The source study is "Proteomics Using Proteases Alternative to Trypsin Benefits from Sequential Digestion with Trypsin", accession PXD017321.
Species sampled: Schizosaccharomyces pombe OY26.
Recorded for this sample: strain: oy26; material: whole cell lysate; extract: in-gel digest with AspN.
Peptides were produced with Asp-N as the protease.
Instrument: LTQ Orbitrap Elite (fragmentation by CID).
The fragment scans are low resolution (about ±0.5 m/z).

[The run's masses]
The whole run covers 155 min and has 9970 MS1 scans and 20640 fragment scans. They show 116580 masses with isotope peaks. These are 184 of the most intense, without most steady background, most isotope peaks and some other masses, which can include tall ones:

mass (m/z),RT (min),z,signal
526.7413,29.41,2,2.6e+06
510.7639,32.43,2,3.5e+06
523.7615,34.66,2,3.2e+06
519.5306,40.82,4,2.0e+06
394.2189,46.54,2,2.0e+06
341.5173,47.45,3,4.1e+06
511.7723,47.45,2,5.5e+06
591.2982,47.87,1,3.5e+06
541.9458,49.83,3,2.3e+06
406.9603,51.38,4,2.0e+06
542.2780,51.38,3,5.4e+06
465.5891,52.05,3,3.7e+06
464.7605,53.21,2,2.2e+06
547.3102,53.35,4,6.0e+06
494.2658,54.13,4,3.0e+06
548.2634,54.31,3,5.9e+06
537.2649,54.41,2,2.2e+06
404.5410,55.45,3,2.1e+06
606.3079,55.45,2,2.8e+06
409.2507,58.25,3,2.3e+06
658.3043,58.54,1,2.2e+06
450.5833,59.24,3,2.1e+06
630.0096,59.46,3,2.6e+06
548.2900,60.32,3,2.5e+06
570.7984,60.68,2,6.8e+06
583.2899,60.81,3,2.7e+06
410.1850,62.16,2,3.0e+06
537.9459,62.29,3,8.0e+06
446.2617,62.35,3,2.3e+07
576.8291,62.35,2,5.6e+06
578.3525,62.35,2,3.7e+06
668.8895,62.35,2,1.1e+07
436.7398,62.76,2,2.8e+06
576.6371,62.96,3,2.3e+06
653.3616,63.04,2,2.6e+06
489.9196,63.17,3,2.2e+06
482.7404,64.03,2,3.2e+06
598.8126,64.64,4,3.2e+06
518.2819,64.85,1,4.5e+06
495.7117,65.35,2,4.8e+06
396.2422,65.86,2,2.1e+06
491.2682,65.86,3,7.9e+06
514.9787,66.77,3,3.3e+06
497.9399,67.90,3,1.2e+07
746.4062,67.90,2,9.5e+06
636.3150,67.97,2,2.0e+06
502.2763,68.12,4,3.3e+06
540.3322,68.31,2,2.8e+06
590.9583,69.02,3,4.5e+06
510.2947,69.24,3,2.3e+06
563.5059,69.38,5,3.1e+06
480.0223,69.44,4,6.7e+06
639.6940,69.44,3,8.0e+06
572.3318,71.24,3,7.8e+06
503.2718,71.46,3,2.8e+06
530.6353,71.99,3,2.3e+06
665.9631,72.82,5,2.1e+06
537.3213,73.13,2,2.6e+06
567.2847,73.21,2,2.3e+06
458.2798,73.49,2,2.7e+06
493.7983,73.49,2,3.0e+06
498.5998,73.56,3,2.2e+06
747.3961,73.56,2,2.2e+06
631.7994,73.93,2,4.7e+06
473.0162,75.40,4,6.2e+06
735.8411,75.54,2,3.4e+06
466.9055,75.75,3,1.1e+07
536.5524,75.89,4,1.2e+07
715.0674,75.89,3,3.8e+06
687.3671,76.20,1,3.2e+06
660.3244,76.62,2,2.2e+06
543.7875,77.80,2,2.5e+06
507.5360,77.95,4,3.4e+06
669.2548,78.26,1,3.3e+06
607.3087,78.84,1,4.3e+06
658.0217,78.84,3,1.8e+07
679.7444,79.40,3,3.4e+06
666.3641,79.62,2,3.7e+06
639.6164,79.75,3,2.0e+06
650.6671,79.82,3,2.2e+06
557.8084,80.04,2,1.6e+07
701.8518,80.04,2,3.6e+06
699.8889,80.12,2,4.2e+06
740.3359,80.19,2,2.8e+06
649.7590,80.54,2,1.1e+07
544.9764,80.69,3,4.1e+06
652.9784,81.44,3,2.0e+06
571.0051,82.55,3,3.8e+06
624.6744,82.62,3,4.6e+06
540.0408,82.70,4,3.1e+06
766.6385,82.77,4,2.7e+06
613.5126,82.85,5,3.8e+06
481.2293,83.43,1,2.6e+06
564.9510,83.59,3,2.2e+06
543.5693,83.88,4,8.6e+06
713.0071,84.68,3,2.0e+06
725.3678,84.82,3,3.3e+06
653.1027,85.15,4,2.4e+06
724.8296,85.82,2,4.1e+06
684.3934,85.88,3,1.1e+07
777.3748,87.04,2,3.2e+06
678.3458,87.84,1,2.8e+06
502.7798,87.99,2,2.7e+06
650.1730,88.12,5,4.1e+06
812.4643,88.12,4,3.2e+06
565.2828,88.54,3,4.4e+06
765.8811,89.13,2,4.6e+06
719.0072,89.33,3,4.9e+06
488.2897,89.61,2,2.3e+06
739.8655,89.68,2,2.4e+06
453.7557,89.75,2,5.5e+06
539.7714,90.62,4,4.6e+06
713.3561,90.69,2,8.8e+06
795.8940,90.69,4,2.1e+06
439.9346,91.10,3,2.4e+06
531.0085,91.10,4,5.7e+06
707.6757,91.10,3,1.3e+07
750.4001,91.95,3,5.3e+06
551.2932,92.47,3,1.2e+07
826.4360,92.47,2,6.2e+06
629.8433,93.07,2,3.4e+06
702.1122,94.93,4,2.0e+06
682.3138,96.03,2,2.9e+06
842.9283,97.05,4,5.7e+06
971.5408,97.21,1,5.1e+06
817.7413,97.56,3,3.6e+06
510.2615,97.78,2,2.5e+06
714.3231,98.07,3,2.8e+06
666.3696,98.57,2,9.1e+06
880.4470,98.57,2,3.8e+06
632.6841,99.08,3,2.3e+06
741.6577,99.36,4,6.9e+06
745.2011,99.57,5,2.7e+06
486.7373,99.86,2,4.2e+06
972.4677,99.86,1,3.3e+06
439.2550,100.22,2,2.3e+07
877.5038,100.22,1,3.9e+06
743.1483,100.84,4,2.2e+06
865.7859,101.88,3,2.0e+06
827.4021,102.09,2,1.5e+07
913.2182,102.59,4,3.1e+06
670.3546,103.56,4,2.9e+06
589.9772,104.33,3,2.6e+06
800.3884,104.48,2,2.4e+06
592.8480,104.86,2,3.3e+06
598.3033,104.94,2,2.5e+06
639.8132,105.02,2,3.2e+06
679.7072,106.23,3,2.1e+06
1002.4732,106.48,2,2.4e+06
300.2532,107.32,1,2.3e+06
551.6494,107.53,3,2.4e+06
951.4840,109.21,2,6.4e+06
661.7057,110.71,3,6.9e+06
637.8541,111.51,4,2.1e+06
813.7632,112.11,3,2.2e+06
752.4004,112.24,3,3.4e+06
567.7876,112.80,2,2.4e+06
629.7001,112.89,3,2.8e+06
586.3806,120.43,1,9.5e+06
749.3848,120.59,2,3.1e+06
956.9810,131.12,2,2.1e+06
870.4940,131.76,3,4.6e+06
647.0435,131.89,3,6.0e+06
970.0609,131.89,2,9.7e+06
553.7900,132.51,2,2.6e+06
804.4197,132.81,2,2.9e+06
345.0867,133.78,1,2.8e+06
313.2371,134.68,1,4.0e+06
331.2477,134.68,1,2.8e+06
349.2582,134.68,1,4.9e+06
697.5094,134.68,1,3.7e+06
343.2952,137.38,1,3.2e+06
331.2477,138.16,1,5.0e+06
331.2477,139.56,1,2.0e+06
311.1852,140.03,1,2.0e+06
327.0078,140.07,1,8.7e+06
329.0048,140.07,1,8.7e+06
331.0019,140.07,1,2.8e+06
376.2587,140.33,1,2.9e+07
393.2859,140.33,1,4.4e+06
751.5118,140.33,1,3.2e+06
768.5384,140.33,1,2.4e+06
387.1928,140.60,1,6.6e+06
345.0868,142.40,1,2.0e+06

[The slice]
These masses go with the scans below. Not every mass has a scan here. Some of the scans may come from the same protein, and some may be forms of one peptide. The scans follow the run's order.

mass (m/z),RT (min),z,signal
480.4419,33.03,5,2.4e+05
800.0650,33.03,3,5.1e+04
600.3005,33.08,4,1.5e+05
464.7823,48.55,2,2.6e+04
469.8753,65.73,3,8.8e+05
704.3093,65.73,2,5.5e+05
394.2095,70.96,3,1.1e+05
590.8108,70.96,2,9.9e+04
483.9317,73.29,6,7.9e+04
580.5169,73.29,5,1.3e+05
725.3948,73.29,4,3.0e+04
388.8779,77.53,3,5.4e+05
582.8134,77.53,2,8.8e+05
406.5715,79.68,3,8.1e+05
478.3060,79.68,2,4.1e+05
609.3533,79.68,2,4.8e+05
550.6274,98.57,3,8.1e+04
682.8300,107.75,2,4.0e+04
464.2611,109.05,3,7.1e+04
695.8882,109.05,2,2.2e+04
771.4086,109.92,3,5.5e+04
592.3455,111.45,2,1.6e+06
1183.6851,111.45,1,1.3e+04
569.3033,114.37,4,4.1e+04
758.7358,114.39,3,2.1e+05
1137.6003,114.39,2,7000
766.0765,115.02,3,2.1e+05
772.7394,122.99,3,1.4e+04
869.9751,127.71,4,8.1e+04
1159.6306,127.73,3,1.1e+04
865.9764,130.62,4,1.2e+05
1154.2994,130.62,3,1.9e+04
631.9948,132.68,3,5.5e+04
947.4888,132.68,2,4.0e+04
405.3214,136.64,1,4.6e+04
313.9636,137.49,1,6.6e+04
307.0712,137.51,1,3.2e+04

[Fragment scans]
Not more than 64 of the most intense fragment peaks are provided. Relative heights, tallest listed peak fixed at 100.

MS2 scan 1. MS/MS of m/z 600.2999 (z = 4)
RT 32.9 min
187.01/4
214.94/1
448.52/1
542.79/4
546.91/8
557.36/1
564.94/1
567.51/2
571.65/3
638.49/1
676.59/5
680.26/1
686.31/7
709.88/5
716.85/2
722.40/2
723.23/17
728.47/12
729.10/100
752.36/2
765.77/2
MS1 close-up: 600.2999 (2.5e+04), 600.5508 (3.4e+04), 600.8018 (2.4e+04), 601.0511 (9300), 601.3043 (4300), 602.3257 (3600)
Peptide: DVGTNNETHRKNHQYMGLRK
Reliability: strong
Also possible: none found
From: NAD-dependent malic enzyme (mae2, P40375)
Peak identities: y17+++ (709.88); y18+++ (729.10)

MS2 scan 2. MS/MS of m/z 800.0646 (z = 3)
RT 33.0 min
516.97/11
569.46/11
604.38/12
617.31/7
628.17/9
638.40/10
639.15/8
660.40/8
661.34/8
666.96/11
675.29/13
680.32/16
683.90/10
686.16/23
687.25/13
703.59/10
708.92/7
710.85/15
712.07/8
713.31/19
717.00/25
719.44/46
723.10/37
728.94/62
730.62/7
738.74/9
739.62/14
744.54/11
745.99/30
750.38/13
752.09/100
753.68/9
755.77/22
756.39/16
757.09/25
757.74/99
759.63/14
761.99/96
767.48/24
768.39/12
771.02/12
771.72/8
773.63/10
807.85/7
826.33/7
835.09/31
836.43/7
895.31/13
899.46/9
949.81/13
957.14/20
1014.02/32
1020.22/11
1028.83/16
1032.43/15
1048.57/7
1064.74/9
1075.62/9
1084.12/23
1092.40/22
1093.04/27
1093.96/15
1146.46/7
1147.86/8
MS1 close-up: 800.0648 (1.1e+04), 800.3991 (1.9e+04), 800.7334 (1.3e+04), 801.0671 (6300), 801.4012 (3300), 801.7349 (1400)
Peptide: DVGTNNETHRKNHQYMGLRK
Reliability: strong
Also possible: none found
From: NAD-dependent malic enzyme (mae2, P40375)
Peak identities: y8++ (516.97); y5 (604.38); b12++ (683.90); b7-NH3 (713.31); y18+++ (728.94); y6-NH3 (750.38); y19+++ (761.99); y6 (767.48); y6 isotope (768.39); y13++ (835.09); y7 (895.31); y14++ (899.46); y8 (1032.43); b18++ (1048.57); y9 (1146.46)

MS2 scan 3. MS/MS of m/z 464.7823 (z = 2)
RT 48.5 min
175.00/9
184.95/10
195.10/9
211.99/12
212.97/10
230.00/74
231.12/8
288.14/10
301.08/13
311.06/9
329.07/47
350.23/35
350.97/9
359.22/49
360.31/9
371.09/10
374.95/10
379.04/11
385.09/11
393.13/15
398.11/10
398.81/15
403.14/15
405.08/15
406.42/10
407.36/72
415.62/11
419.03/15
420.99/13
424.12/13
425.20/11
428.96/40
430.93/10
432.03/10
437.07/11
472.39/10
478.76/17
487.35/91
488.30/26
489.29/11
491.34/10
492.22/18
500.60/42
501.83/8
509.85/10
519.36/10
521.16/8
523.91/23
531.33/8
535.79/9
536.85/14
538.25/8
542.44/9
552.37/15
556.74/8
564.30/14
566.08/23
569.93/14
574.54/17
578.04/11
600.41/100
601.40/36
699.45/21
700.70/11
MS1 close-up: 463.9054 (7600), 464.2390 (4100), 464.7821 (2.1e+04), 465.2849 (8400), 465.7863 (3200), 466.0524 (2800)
Peptide: DNVIKAIR
Reliability: very strong
Also possible: none found
From: NAD-dependent malic enzyme (mae2, P40375)
Peak identities: y1 (175.00); b2-H2O (211.99); b2 (230.00); y2 (288.14); a3 (301.08); b3-H2O (311.06); b3 (329.07); y6++ (350.23); y3 (359.22); y3 isotope (360.31); y7++ (407.36); y4 (487.35); y4 isotope (488.30); y5 (600.41); y5 isotope (601.40); y6 (699.45)

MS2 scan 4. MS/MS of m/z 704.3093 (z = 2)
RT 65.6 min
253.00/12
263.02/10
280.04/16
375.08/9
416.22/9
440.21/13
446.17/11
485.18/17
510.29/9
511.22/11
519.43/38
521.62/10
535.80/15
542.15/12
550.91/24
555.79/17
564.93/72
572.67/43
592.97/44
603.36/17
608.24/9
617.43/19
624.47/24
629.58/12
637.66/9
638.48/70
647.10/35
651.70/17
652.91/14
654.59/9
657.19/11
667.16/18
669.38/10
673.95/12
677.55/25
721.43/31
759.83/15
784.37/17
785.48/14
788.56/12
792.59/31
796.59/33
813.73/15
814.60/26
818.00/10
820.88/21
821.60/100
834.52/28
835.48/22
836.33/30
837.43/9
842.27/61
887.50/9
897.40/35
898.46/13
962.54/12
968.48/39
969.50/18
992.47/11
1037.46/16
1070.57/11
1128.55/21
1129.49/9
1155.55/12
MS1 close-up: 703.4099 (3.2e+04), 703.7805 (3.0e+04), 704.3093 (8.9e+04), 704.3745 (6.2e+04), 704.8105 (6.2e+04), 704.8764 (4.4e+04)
Peptide: DHYRPDIAC[Carbamidomethyl]FN
Reliability: very strong
Also possible: none found
From: NAD-dependent malic enzyme (mae2, P40375)
Peak identities: b2 (253.00); y2 (280.04); b3 (416.22); y3 (440.21); y4 (511.22); b9++ (564.93); y5 (624.47); b10++ (638.48); y10++ (647.10); b5 (669.38); b6 (784.37); y7 (836.33); y7 isotope (837.43); b7 (897.40); b7 isotope (898.46); b8 (968.48); b8 isotope (969.50); y8 (992.47); b9 (1128.55); b9 isotope (1129.49); y9 (1155.55)

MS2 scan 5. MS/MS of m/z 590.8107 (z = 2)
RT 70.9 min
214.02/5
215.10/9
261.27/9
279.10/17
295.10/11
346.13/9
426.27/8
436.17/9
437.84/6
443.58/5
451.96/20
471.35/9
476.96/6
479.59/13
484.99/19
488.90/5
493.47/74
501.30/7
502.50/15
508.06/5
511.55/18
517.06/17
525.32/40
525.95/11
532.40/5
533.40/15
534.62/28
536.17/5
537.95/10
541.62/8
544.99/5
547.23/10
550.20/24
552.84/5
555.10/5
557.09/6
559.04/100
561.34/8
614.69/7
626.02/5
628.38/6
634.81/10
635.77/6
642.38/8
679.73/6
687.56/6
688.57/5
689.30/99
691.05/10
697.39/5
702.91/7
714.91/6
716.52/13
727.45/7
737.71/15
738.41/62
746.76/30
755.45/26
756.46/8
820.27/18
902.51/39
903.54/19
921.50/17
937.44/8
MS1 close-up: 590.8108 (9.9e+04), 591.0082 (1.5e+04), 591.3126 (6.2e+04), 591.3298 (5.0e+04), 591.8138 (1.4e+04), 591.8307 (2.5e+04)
Peptide: DKARGNLFM[Oxidation]I
Reliability: very strong
Also possible: none found
From: NAD-dependent malic enzyme (mae2, P40375)
Peak identities: y2 (279.10); y3 (426.27); b8++ (451.96); b4 (471.35); b9++ (525.32); y9++ (533.40); b6 (642.38); a7 (727.45); b7-NH3 (738.41); b7 (755.45); b7 isotope (756.46); b8 (902.51); b8 isotope (903.54); y8 (937.44)

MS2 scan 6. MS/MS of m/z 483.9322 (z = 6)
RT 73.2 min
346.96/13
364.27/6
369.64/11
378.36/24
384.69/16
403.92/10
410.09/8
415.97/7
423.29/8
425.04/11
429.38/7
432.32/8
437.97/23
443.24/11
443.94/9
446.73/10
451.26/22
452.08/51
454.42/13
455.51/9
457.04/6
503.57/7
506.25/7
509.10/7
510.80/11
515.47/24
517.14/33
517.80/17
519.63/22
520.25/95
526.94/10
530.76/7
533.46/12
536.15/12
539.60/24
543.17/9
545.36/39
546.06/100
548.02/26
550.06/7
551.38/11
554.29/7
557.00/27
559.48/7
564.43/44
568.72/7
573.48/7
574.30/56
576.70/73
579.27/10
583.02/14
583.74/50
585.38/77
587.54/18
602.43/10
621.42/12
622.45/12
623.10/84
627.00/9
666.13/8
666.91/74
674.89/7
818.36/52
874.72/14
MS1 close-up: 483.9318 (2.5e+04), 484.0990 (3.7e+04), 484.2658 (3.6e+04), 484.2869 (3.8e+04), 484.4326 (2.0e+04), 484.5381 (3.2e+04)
Peptide: DKARGNLFMIDRC[Carbamidomethyl]GLLLERHAKIAT
Reliability: strong
Also possible: none found
From: NAD-dependent malic enzyme (mae2, P40375)
Peak identities: b7++ (378.36); y4 (432.32); b8++ (452.08); b9++ (517.14); y15+++ (585.38); b14++ (818.36); b15++ (874.72)

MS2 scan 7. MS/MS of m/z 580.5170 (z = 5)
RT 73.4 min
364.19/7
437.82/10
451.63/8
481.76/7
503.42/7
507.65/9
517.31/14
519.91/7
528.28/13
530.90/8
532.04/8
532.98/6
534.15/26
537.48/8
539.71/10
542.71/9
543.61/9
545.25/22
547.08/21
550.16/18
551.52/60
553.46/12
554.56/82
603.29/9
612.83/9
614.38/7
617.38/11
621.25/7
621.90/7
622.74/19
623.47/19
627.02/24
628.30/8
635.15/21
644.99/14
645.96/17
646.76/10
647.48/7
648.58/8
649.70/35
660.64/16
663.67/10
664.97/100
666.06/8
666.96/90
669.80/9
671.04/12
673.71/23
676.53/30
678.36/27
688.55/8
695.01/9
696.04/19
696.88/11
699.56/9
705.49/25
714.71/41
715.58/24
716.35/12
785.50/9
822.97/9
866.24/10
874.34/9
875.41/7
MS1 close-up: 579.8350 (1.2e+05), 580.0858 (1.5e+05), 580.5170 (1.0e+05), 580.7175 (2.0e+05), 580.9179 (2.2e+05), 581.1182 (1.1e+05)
Peptide: DKARGNLFMIDRC[Carbamidomethyl]GLLLERHAKIAT
Reliability: strong
Also possible: none found
From: NAD-dependent malic enzyme (mae2, P40375)
Peak identities: y5 (503.42); b9++ (517.31); y9++ (519.91); b5 (528.28); a6 (614.38)

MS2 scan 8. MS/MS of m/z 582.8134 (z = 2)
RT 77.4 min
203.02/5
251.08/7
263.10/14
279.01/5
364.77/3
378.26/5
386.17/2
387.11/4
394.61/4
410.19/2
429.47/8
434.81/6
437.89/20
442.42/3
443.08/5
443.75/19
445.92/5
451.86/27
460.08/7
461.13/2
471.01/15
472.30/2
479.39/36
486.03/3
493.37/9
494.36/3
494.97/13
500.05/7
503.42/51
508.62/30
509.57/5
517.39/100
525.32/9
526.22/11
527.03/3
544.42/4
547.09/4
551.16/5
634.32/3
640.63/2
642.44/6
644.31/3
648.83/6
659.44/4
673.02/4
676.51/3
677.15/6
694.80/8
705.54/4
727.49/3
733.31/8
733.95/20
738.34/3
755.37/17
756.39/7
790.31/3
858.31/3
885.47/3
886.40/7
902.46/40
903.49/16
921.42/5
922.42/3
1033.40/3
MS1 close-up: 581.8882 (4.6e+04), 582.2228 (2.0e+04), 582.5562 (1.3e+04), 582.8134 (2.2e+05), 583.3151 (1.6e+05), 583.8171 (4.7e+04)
Compared with scan 5, the neutral mass is about 15.99 Da lighter. The peaks in common include scan 5's b6, b7, b8 and b8++. Shifted by that mass, divided by the ion's charge: that scan's b9++ to 517.39, y2 to 263.10, y3 to 410.19, y8 to 921.42, y9++ to 525.32.
Peptide: DKARGNLFMI
Reliability: very strong
Also possible: none found
From: NAD-dependent malic enzyme (mae2, P40375)
Peak identities: y2 (263.10); y3 (410.19); b8++ (451.86); b9++ (517.39); y9++ (525.32); b6 (642.44); b7-NH3 (738.34); b7 (755.37); b7 isotope (756.39); b8-NH3 (885.47); b8 (902.46); b8 isotope (903.49); y8 (921.42); y8 isotope (922.42); b9 (1033.40)

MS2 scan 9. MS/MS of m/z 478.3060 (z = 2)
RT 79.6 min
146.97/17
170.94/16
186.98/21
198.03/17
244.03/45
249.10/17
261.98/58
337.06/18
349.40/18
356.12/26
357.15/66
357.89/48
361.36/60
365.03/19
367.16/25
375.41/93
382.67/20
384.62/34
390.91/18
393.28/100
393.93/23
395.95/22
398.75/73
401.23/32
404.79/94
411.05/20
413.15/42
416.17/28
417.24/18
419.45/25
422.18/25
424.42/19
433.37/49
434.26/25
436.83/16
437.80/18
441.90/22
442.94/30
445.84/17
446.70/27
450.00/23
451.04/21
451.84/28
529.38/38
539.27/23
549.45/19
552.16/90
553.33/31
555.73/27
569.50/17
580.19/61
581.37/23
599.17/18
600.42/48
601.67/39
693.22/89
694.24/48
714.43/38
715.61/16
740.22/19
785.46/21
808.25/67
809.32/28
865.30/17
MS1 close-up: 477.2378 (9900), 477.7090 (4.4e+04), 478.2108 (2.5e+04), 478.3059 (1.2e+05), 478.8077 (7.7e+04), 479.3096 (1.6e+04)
Peptide: GLANAKRIL
Reliability: very strong
Also possible: none found
From: NAD-dependent malic enzyme (mae2, P40375)
Peak identities: b2 (170.94); b4 (356.12); y6++ (357.89); y7++ (393.28); y3 (401.23); y8++ (450.00); y4 (529.38); y5 (600.42); y6 (714.43); y6 isotope (715.61); y7 (785.46)

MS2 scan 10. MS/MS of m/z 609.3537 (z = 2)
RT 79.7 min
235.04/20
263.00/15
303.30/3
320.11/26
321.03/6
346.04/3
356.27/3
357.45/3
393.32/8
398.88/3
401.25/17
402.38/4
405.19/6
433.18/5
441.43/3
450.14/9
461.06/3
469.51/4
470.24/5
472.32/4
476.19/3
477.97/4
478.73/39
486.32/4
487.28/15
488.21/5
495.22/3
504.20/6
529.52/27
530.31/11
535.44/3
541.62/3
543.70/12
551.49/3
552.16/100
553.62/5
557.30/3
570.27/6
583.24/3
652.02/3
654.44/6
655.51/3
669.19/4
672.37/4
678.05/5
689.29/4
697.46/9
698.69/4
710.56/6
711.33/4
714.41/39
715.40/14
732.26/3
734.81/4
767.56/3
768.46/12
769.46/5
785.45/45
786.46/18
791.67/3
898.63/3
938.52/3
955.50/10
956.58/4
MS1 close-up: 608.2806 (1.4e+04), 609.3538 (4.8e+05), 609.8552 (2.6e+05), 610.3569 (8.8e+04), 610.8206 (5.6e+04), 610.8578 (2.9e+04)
Compared with scan 9, this peptide measures about 262.10 Da heavier. The two peak together, so the shorter may have broken off the longer in the ion source. Shared peaks include scan 9's y3, y4, y6, y7 and y7++. Shifted by that mass: that scan's b2 to 433.18 (b4 here).
Peptide: DFGLANAKRIL
Reliability: very strong
Also possible: none found
From: NAD-dependent malic enzyme (mae2, P40375)
Peak identities: a2 (235.04); b2 (263.00); b3 (320.11); y7++ (393.32); y3 (401.25); y3 isotope (402.38); a4 (405.19); b4 (433.18); a5 (476.19); y9++ (478.73); b5 (504.20); y4 (529.52); y10++ (552.16); b7 (689.29); y6-NH3 (697.46); y6 (714.41); y6 isotope (715.40); y7-NH3 (768.46); y7-NH3 isotope (769.46); y7 (785.45); y7 isotope (786.46); y8 (898.63); y9-NH3 (938.52); y9 or b9-H2O (955.50)

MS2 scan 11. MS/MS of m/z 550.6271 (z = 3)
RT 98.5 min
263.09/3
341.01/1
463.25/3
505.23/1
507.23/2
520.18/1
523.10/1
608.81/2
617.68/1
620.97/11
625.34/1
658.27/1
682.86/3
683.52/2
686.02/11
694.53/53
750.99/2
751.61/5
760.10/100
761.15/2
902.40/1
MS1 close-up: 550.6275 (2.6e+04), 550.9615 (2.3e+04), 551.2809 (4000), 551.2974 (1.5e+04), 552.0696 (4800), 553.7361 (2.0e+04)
Peptide: DGLSLDKARGNLFMI
Reliability: very strong
Also possible: none found
From: NAD-dependent malic enzyme (mae2, P40375)
Peak identities: y2 (263.09); b13+++ (463.25); b12++ (620.97); y12++ (682.86); b13++ or y6 (694.53); b14-H2O++ (750.99); b14++ (760.10)

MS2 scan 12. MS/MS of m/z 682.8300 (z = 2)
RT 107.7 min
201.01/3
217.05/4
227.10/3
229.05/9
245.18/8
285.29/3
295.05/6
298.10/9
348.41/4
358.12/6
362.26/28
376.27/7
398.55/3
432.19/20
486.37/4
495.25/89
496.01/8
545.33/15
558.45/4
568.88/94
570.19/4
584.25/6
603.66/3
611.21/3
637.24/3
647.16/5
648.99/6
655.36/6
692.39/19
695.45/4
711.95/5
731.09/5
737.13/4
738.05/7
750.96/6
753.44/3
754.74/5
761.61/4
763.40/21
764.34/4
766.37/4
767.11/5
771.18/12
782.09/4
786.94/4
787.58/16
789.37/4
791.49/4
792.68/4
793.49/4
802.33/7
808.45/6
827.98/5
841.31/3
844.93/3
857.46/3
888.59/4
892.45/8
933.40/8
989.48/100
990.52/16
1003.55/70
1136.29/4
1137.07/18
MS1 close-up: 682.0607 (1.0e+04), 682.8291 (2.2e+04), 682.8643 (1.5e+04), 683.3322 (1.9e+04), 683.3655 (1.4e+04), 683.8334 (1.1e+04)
Peptide: EVFPEAFIHFE
Reliability: very strong
Also possible: none found
From: NAD-dependent malic enzyme (mae2, P40375)
Peak identities: b2 (229.05); y2 (295.05); b3-H2O (358.12); b3 (376.27); y3 (432.19); y8++ (495.25); y4 (545.33); y9++ (568.88); b5-H2O (584.25); b6-H2O (655.36); y5 (692.39); y6 (763.40); y6 isotope (764.34); b7-H2O (802.33); y7 (892.45); b8 (933.40); y8 (989.48); y8 isotope (990.52)

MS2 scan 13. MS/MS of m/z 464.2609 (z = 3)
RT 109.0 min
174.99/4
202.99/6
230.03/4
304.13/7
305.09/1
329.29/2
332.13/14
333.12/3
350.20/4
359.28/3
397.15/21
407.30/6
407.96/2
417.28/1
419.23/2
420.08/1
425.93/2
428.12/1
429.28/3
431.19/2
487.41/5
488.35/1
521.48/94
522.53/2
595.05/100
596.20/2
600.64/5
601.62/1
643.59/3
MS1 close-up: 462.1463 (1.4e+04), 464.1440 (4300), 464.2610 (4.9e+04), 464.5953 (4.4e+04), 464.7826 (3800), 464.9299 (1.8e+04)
Compared with scan 3, the neutral mass is about 462.21 Da heavier. The peaks in common include that scan's y3, y4 and y7++.
Peptide: DSFLDNVIKAIR
Reliability: very strong
Also possible: none found
From: NAD-dependent malic enzyme (mae2, P40375)
Peak identities: b2 (202.99); b3-H2O (332.13); b3 (350.20); y3 (359.28); y10+++ (397.15); y7++ (407.30); y4 (487.41); y4 isotope (488.35); y9++ (521.48); y10++ (595.05)

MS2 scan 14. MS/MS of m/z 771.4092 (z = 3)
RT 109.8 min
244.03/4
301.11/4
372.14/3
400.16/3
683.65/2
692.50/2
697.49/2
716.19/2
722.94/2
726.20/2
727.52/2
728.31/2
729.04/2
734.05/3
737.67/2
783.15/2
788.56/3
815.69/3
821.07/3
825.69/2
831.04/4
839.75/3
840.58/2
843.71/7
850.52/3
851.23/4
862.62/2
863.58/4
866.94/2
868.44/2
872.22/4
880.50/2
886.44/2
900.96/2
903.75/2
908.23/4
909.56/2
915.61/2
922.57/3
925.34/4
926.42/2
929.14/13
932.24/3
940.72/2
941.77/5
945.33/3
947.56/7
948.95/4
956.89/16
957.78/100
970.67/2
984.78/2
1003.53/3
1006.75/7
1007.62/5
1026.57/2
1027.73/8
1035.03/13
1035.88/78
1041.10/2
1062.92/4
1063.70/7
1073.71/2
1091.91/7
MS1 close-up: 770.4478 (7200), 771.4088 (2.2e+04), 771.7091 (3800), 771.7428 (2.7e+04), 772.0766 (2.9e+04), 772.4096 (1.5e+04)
Peptide: DQGVGGVLISVAKGHLM[Oxidation]TLC[Carbamidomethyl]AGL
Reliability: strong
Also possible: none found
From: NAD-dependent malic enzyme (mae2, P40375)
Peak identities: b2 (244.03); b3 (301.11); b4 (400.16); y16++ (850.52); y19++ (956.89); y20++ (1006.75); y21++ (1035.03)

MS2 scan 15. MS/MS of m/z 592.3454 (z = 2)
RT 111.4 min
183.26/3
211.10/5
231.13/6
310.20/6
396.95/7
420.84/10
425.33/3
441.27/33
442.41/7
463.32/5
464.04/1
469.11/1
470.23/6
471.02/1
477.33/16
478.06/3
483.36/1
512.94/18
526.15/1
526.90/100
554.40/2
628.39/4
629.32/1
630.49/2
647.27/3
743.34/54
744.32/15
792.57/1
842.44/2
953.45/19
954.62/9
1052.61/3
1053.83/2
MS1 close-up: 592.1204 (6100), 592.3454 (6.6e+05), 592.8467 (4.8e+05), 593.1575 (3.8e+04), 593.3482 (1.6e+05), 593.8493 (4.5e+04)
Peptide: DPNRFLPIVL
Reliability: very strong
Also possible: none found
From: NAD-dependent malic enzyme (mae2, P40375)
Peak identities: y2 (231.13); b3-NH3 (310.20); b7++ (420.84); y4 (441.27); y4 isotope (442.41); b8++ (477.33); b9++ (526.90); y5 (554.40); b6 (743.34); b6 isotope (744.32); b8 (953.45); b8 isotope (954.62); b9 (1052.61)

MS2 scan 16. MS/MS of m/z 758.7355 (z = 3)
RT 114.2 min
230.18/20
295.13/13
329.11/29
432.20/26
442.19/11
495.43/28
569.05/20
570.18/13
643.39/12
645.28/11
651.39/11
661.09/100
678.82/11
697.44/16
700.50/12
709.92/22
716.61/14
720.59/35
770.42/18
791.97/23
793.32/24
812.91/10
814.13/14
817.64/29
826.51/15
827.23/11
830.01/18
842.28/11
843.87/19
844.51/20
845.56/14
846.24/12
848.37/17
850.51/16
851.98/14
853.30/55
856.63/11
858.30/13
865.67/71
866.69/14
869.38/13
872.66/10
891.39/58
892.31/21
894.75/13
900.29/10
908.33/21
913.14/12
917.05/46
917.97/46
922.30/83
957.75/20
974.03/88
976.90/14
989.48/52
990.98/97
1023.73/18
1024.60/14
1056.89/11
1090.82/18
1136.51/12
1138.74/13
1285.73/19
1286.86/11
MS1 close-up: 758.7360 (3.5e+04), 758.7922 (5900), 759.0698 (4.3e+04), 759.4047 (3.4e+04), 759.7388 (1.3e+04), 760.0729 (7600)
Relative to scan 12, this peptide measures about 909.54 Da heavier. Recurring here: that scan's y2, y3, y8 and y8++. Shifted by that mass: scan 12's b2 to 1138.74 (b10 here), b3 to 1285.73 (b11 here).
Peptide: DNVIKAIREVFPEAFIHFE
Reliability: very strong
Also possible: none found
From: NAD-dependent malic enzyme (mae2, P40375)
Peak identities: b2 (230.18); y2 (295.13); b3 (329.11); y3 (432.20); b4 (442.19); y8++ (495.43); y9++ or y14+++ (569.05); b11++ (643.39); b17+++ (661.09); y18+++ (720.59); b14++ (791.97); y13++ (817.64); y14++ (853.30); b15-H2O++ (856.63); b15++ (865.67); b16-H2O++ (913.14); y15++ (917.05); b16++ (922.30); y16++ (974.03); y8 (989.48); b17++ (990.98); y9 (1136.51); b10 (1138.74); b11 (1285.73); b11 isotope (1286.86)

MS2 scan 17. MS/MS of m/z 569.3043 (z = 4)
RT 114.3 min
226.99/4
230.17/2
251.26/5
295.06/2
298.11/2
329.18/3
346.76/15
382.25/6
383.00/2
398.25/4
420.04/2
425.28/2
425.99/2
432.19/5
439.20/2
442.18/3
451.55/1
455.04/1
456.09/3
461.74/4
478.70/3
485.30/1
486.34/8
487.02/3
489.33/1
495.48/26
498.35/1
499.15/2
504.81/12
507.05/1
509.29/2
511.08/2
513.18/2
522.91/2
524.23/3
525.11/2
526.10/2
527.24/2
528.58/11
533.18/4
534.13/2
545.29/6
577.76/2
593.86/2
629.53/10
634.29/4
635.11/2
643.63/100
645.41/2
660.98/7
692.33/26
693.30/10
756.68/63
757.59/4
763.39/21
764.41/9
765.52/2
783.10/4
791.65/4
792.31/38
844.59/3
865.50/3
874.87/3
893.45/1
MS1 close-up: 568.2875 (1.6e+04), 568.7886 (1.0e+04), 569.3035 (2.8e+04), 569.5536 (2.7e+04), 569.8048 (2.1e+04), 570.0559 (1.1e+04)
Same neutral mass as scan 16, at another charge and at about the same time. The peaks in common include that scan's b3, b4, b11++, b14++, b15++, y2, y3 and y8++.
Peptide: DNVIKAIREVFPEAFIHFE
Reliability: very strong
Also possible: none found
From: NAD-dependent malic enzyme (mae2, P40375)
Peak identities: y2 (295.06); b3 (329.18); y5++ (346.76); b4-NH3 (425.28); y3 (432.19); b4 (442.18); y8++ (495.48); b13+++ (504.81); b14+++ (528.58); y4 (545.29); b11++ (643.63); y5 (692.33); y5 isotope (693.30); b13++ (756.68); y6 (763.39); y6 isotope (764.41); b14++ (792.31); b15++ (865.50)

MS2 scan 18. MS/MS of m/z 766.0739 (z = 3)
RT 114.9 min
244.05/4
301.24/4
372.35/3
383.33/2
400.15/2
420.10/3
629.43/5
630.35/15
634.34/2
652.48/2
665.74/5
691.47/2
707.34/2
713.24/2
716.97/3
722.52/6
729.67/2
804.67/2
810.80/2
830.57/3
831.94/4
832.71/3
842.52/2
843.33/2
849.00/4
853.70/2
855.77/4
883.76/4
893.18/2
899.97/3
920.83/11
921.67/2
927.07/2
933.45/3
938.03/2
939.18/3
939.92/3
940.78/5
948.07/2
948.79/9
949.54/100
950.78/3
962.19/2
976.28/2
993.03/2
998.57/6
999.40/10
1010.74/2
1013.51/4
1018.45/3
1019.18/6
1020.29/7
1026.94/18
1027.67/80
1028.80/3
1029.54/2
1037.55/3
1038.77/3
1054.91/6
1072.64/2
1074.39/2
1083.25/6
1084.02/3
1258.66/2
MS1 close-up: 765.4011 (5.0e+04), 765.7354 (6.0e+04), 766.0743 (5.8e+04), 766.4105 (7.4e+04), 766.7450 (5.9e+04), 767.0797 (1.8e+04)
Compared with scan 14, this peptide measures about 16.01 Da lighter. Shared peaks include scan 14's b2, b3 and b4. Moved by the same mass, divided by the ion's charge: that scan's y16++ to 842.52, y19++ to 948.79, y20++ to 998.57, y21++ to 1026.94.
Peptide: DQGVGGVLISVAKGHLMTLC[Carbamidomethyl]AGL
Reliability: very strong
Also possible: none found
From: NAD-dependent malic enzyme (mae2, P40375)
Peak identities: b2 (244.05); b3 (301.24); b4 (400.15); y4 (420.10); y6 (634.34); b17++ (831.94); y16++ (842.52); y18++ (920.83); b19++ (939.18); y19++ (948.79); y20++ (998.57); b20++ (1019.18); y21++ (1026.94); b22++ (1083.25)

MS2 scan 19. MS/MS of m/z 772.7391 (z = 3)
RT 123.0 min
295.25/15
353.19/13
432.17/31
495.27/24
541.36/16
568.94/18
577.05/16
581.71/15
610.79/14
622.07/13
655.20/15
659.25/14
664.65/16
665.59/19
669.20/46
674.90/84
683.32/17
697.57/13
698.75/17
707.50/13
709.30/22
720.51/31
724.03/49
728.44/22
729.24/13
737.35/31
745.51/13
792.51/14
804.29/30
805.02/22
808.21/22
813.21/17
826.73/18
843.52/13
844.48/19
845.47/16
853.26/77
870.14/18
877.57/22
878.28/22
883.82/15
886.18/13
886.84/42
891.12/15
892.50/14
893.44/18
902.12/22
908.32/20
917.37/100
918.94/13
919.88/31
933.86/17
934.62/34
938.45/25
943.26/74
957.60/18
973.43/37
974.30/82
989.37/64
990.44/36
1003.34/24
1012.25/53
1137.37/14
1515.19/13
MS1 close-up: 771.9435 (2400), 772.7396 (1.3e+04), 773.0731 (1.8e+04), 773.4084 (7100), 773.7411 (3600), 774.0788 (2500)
Against scan 17, this peptide measures about 42.01 Da heavier. Recurring here: scan 17's y2, y3 and y8++. Moved by the same mass, divided by the ion's charge: that scan's b11++ to 664.65, b14++ to 813.21, b15++ to 886.84.
Peptide: [Acetyl]-DNVIKAIREVFPEAFIHFE
Reliability: moderate
Also possible: none found
From: NAD-dependent malic enzyme (mae2, P40375), if the peptide is right
Peak identities: y2 (295.25); b3-H2O (353.19); y3 (432.17); y8++ (495.27); b9++ (541.36); y9++ (568.94); b11++ (664.65); b17+++ (674.90); b6 (683.32); y18+++ (720.51); b18+++ (724.03); b14++ (813.21); y14++ (853.26); b15-H2O++ (877.57); b15++ (886.84); y7 (892.50); y15++ (917.37); b16++ (943.26); y16++ (973.43); y8 (989.37); y8 isotope (990.44)

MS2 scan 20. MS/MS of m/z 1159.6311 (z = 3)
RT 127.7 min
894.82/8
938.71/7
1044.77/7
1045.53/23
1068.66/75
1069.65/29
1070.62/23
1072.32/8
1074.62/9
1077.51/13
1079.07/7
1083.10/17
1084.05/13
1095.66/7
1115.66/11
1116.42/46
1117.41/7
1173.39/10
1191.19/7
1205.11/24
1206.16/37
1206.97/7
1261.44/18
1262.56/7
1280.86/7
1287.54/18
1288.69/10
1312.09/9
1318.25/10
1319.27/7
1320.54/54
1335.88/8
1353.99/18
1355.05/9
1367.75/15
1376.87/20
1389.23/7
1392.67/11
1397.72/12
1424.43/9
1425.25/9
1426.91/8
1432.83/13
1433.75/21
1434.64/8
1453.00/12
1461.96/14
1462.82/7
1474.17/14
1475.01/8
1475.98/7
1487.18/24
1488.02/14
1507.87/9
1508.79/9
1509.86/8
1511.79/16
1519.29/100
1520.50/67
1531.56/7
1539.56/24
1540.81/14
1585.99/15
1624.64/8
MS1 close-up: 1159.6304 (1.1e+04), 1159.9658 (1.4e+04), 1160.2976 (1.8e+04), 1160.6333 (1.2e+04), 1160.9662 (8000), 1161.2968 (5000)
Peptide: DQGVGGVLISVAKGHLM[Oxidation]TLC[Carbamidomethyl]AGLDPNRFLPIVL
Reliability: strong
Also possible: none found
From: NAD-dependent malic enzyme (mae2, P40375)
Peak identities: y9 (1068.66); y9 isotope (1069.65); b32+++ (1116.42); y21++ (1191.19); b24++ (1205.11); y12-H2O (1335.88); y12 (1353.99); y12 isotope (1355.05); y26++ (1432.83); b29++ (1519.29); y29++ (1539.56)

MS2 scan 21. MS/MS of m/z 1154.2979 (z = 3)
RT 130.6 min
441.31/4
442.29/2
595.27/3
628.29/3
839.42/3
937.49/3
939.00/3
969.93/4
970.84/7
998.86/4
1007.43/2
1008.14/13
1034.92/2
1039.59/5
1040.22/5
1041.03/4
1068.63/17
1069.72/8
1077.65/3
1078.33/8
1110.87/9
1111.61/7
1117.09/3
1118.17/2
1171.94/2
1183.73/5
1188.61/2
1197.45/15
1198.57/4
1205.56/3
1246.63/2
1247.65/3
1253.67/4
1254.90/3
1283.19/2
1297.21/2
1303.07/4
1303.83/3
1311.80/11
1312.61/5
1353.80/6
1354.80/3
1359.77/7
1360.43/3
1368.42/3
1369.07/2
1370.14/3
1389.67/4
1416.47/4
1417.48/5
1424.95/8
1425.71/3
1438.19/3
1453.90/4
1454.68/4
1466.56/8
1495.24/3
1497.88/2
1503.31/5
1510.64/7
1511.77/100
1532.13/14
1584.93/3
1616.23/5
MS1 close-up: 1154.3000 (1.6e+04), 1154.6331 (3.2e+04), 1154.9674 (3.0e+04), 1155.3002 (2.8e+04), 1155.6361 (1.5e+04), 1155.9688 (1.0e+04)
Relative to scan 20, this peptide measures about 16.00 Da lighter. Recurring here: that scan's y9 and y12. Moved by the same mass, divided by the ion's charge: scan 20's b24++ to 1197.45.
Peptide: DQGVGGVLISVAKGHLMTLC[Carbamidomethyl]AGLDPNRFLPIVL
Reliability: strong
Also possible: none found
From: NAD-dependent malic enzyme (mae2, P40375)
Peak identities: y4 (441.31); b7-H2O (595.27); b9 (839.42); y9 (1068.63); y9 isotope (1069.72); b32+++ or y20-NH3++ (1110.87); y10 (1183.73); b24++ (1197.45); y24++ (1311.80); y12 (1353.80); y12 isotope (1354.80); y25++ (1368.42); y14 (1584.93)

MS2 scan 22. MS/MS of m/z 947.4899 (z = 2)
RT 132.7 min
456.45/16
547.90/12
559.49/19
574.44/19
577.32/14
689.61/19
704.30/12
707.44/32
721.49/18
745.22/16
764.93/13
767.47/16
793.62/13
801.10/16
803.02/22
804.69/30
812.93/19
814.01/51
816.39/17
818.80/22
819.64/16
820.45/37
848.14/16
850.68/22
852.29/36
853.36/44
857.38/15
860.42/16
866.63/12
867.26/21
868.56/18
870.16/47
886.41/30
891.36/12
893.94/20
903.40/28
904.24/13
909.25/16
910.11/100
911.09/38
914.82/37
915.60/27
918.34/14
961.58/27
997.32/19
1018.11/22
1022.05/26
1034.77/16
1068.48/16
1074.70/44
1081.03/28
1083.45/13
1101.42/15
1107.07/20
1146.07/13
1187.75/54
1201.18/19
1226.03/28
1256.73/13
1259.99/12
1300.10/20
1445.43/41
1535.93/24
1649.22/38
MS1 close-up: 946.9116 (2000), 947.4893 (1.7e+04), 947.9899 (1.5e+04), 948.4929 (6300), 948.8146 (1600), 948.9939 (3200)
Peptide: DSVEYIIITDSEGILGIG
Reliability: strong
Also possible: none found
From: NAD-dependent malic enzyme (mae2, P40375)
Peak identities: b6 (707.44); b7 (820.45); y9 (860.42); y10 (961.58); b9 (1034.77); y11 (1074.70); y12 (1187.75); b14 (1535.93)

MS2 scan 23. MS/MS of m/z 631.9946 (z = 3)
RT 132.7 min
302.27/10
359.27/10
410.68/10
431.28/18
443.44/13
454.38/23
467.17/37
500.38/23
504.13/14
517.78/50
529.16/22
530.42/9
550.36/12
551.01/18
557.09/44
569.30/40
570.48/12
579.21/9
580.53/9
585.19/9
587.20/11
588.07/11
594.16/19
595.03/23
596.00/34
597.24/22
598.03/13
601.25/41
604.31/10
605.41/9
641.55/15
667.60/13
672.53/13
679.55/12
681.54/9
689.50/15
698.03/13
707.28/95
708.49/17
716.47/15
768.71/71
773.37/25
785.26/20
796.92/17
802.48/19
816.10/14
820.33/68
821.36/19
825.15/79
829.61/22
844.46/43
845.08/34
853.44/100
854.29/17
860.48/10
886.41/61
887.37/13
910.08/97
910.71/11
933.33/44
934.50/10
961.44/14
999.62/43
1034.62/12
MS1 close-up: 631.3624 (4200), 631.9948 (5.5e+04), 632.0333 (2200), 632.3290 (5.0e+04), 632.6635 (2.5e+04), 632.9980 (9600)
The same neutral mass as scan 22, in a different charge state and at about the same time. The peaks in common include that scan's b6, b7, b9, y9 and y10.
Peptide: DSVEYIIITDSEGILGIG
Reliability: very strong
Also possible: none found
From: NAD-dependent malic enzyme (mae2, P40375)
Peak identities: y4 (359.27); b9++ (517.78); y6 (529.16); b5 (594.16); b6 (707.28); b14++ (768.71); b7 (820.33); b7 isotope (821.36); b15++ (825.15); b16-H2O++ (844.46); b16++ (853.44); y9 (860.48); b17++ (910.08); b8 (933.33); b8 isotope (934.50); y10 (961.44); b9 (1034.62)

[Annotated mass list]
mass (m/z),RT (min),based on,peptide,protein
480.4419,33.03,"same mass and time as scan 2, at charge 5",DVGTNNETHRKNHQYMGLRK,mae2
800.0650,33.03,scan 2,DVGTNNETHRKNHQYMGLRK,mae2
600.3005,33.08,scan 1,DVGTNNETHRKNHQYMGLRK,mae2
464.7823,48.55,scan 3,DNVIKAIR,mae2
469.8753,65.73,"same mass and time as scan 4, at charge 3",DHYRPDIAC[Carbamidomethyl]FN,mae2
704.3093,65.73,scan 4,DHYRPDIAC[Carbamidomethyl]FN,mae2
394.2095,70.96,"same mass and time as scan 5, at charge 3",DKARGNLFM[Oxidation]I,mae2
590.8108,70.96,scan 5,DKARGNLFM[Oxidation]I,mae2
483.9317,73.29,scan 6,DKARGNLFMIDRC[Carbamidomethyl]GLLLERHAKIAT,mae2
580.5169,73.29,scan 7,DKARGNLFMIDRC[Carbamidomethyl]GLLLERHAKIAT,mae2
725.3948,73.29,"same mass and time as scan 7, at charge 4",DKARGNLFMIDRC[Carbamidomethyl]GLLLERHAKIAT,mae2
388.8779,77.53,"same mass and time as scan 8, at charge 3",DKARGNLFMI,mae2
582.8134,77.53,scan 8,DKARGNLFMI,mae2
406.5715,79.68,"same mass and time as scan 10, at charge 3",DFGLANAKRIL,mae2
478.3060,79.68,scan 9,GLANAKRIL,mae2
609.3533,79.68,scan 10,DFGLANAKRIL,mae2
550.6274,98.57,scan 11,DGLSLDKARGNLFMI,mae2
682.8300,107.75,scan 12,EVFPEAFIHFE,mae2
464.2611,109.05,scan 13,DSFLDNVIKAIR,mae2
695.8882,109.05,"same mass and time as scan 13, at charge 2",DSFLDNVIKAIR,mae2
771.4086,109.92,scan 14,DQGVGGVLISVAKGHLM[Oxidation]TLC[Carbamidomethyl]AGL,mae2
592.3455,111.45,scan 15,DPNRFLPIVL,mae2
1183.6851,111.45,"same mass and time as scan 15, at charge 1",DPNRFLPIVL,mae2
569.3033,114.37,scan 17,DNVIKAIREVFPEAFIHFE,mae2
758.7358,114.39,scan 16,DNVIKAIREVFPEAFIHFE,mae2
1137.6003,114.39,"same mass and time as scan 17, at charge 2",DNVIKAIREVFPEAFIHFE,mae2
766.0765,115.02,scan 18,DQGVGGVLISVAKGHLMTLC[Carbamidomethyl]AGL,mae2
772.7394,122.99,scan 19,[Acetyl]-DNVIKAIREVFPEAFIHFE (uncertain),"mae2, if the peptide is right"
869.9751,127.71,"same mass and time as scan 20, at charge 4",DQGVGGVLISVAKGHLM[Oxidation]TLC[Carbamidomethyl]AGLDPNRFLPIVL,mae2
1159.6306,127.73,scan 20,DQGVGGVLISVAKGHLM[Oxidation]TLC[Carbamidomethyl]AGLDPNRFLPIVL,mae2
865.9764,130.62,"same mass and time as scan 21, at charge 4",DQGVGGVLISVAKGHLMTLC[Carbamidomethyl]AGLDPNRFLPIVL,mae2
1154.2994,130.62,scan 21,DQGVGGVLISVAKGHLMTLC[Carbamidomethyl]AGLDPNRFLPIVL,mae2
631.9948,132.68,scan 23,DSVEYIIITDSEGILGIG,mae2
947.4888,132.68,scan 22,DSVEYIIITDSEGILGIG,mae2
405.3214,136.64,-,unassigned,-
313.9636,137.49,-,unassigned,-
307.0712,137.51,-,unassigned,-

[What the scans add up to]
- Scans 1, 2, 3, 4, 5, 6, 7, 8, 9, 10, 11, 12, 13, 14, 15, 16, 17, 18, 20, 21, 22 and 23: 15 peptides of NAD-dependent malic enzyme (mae2, P40375). These scans cover residues 147-217, 226-270 and 323-352 of its 565 residues. Scan 19 may belong here too.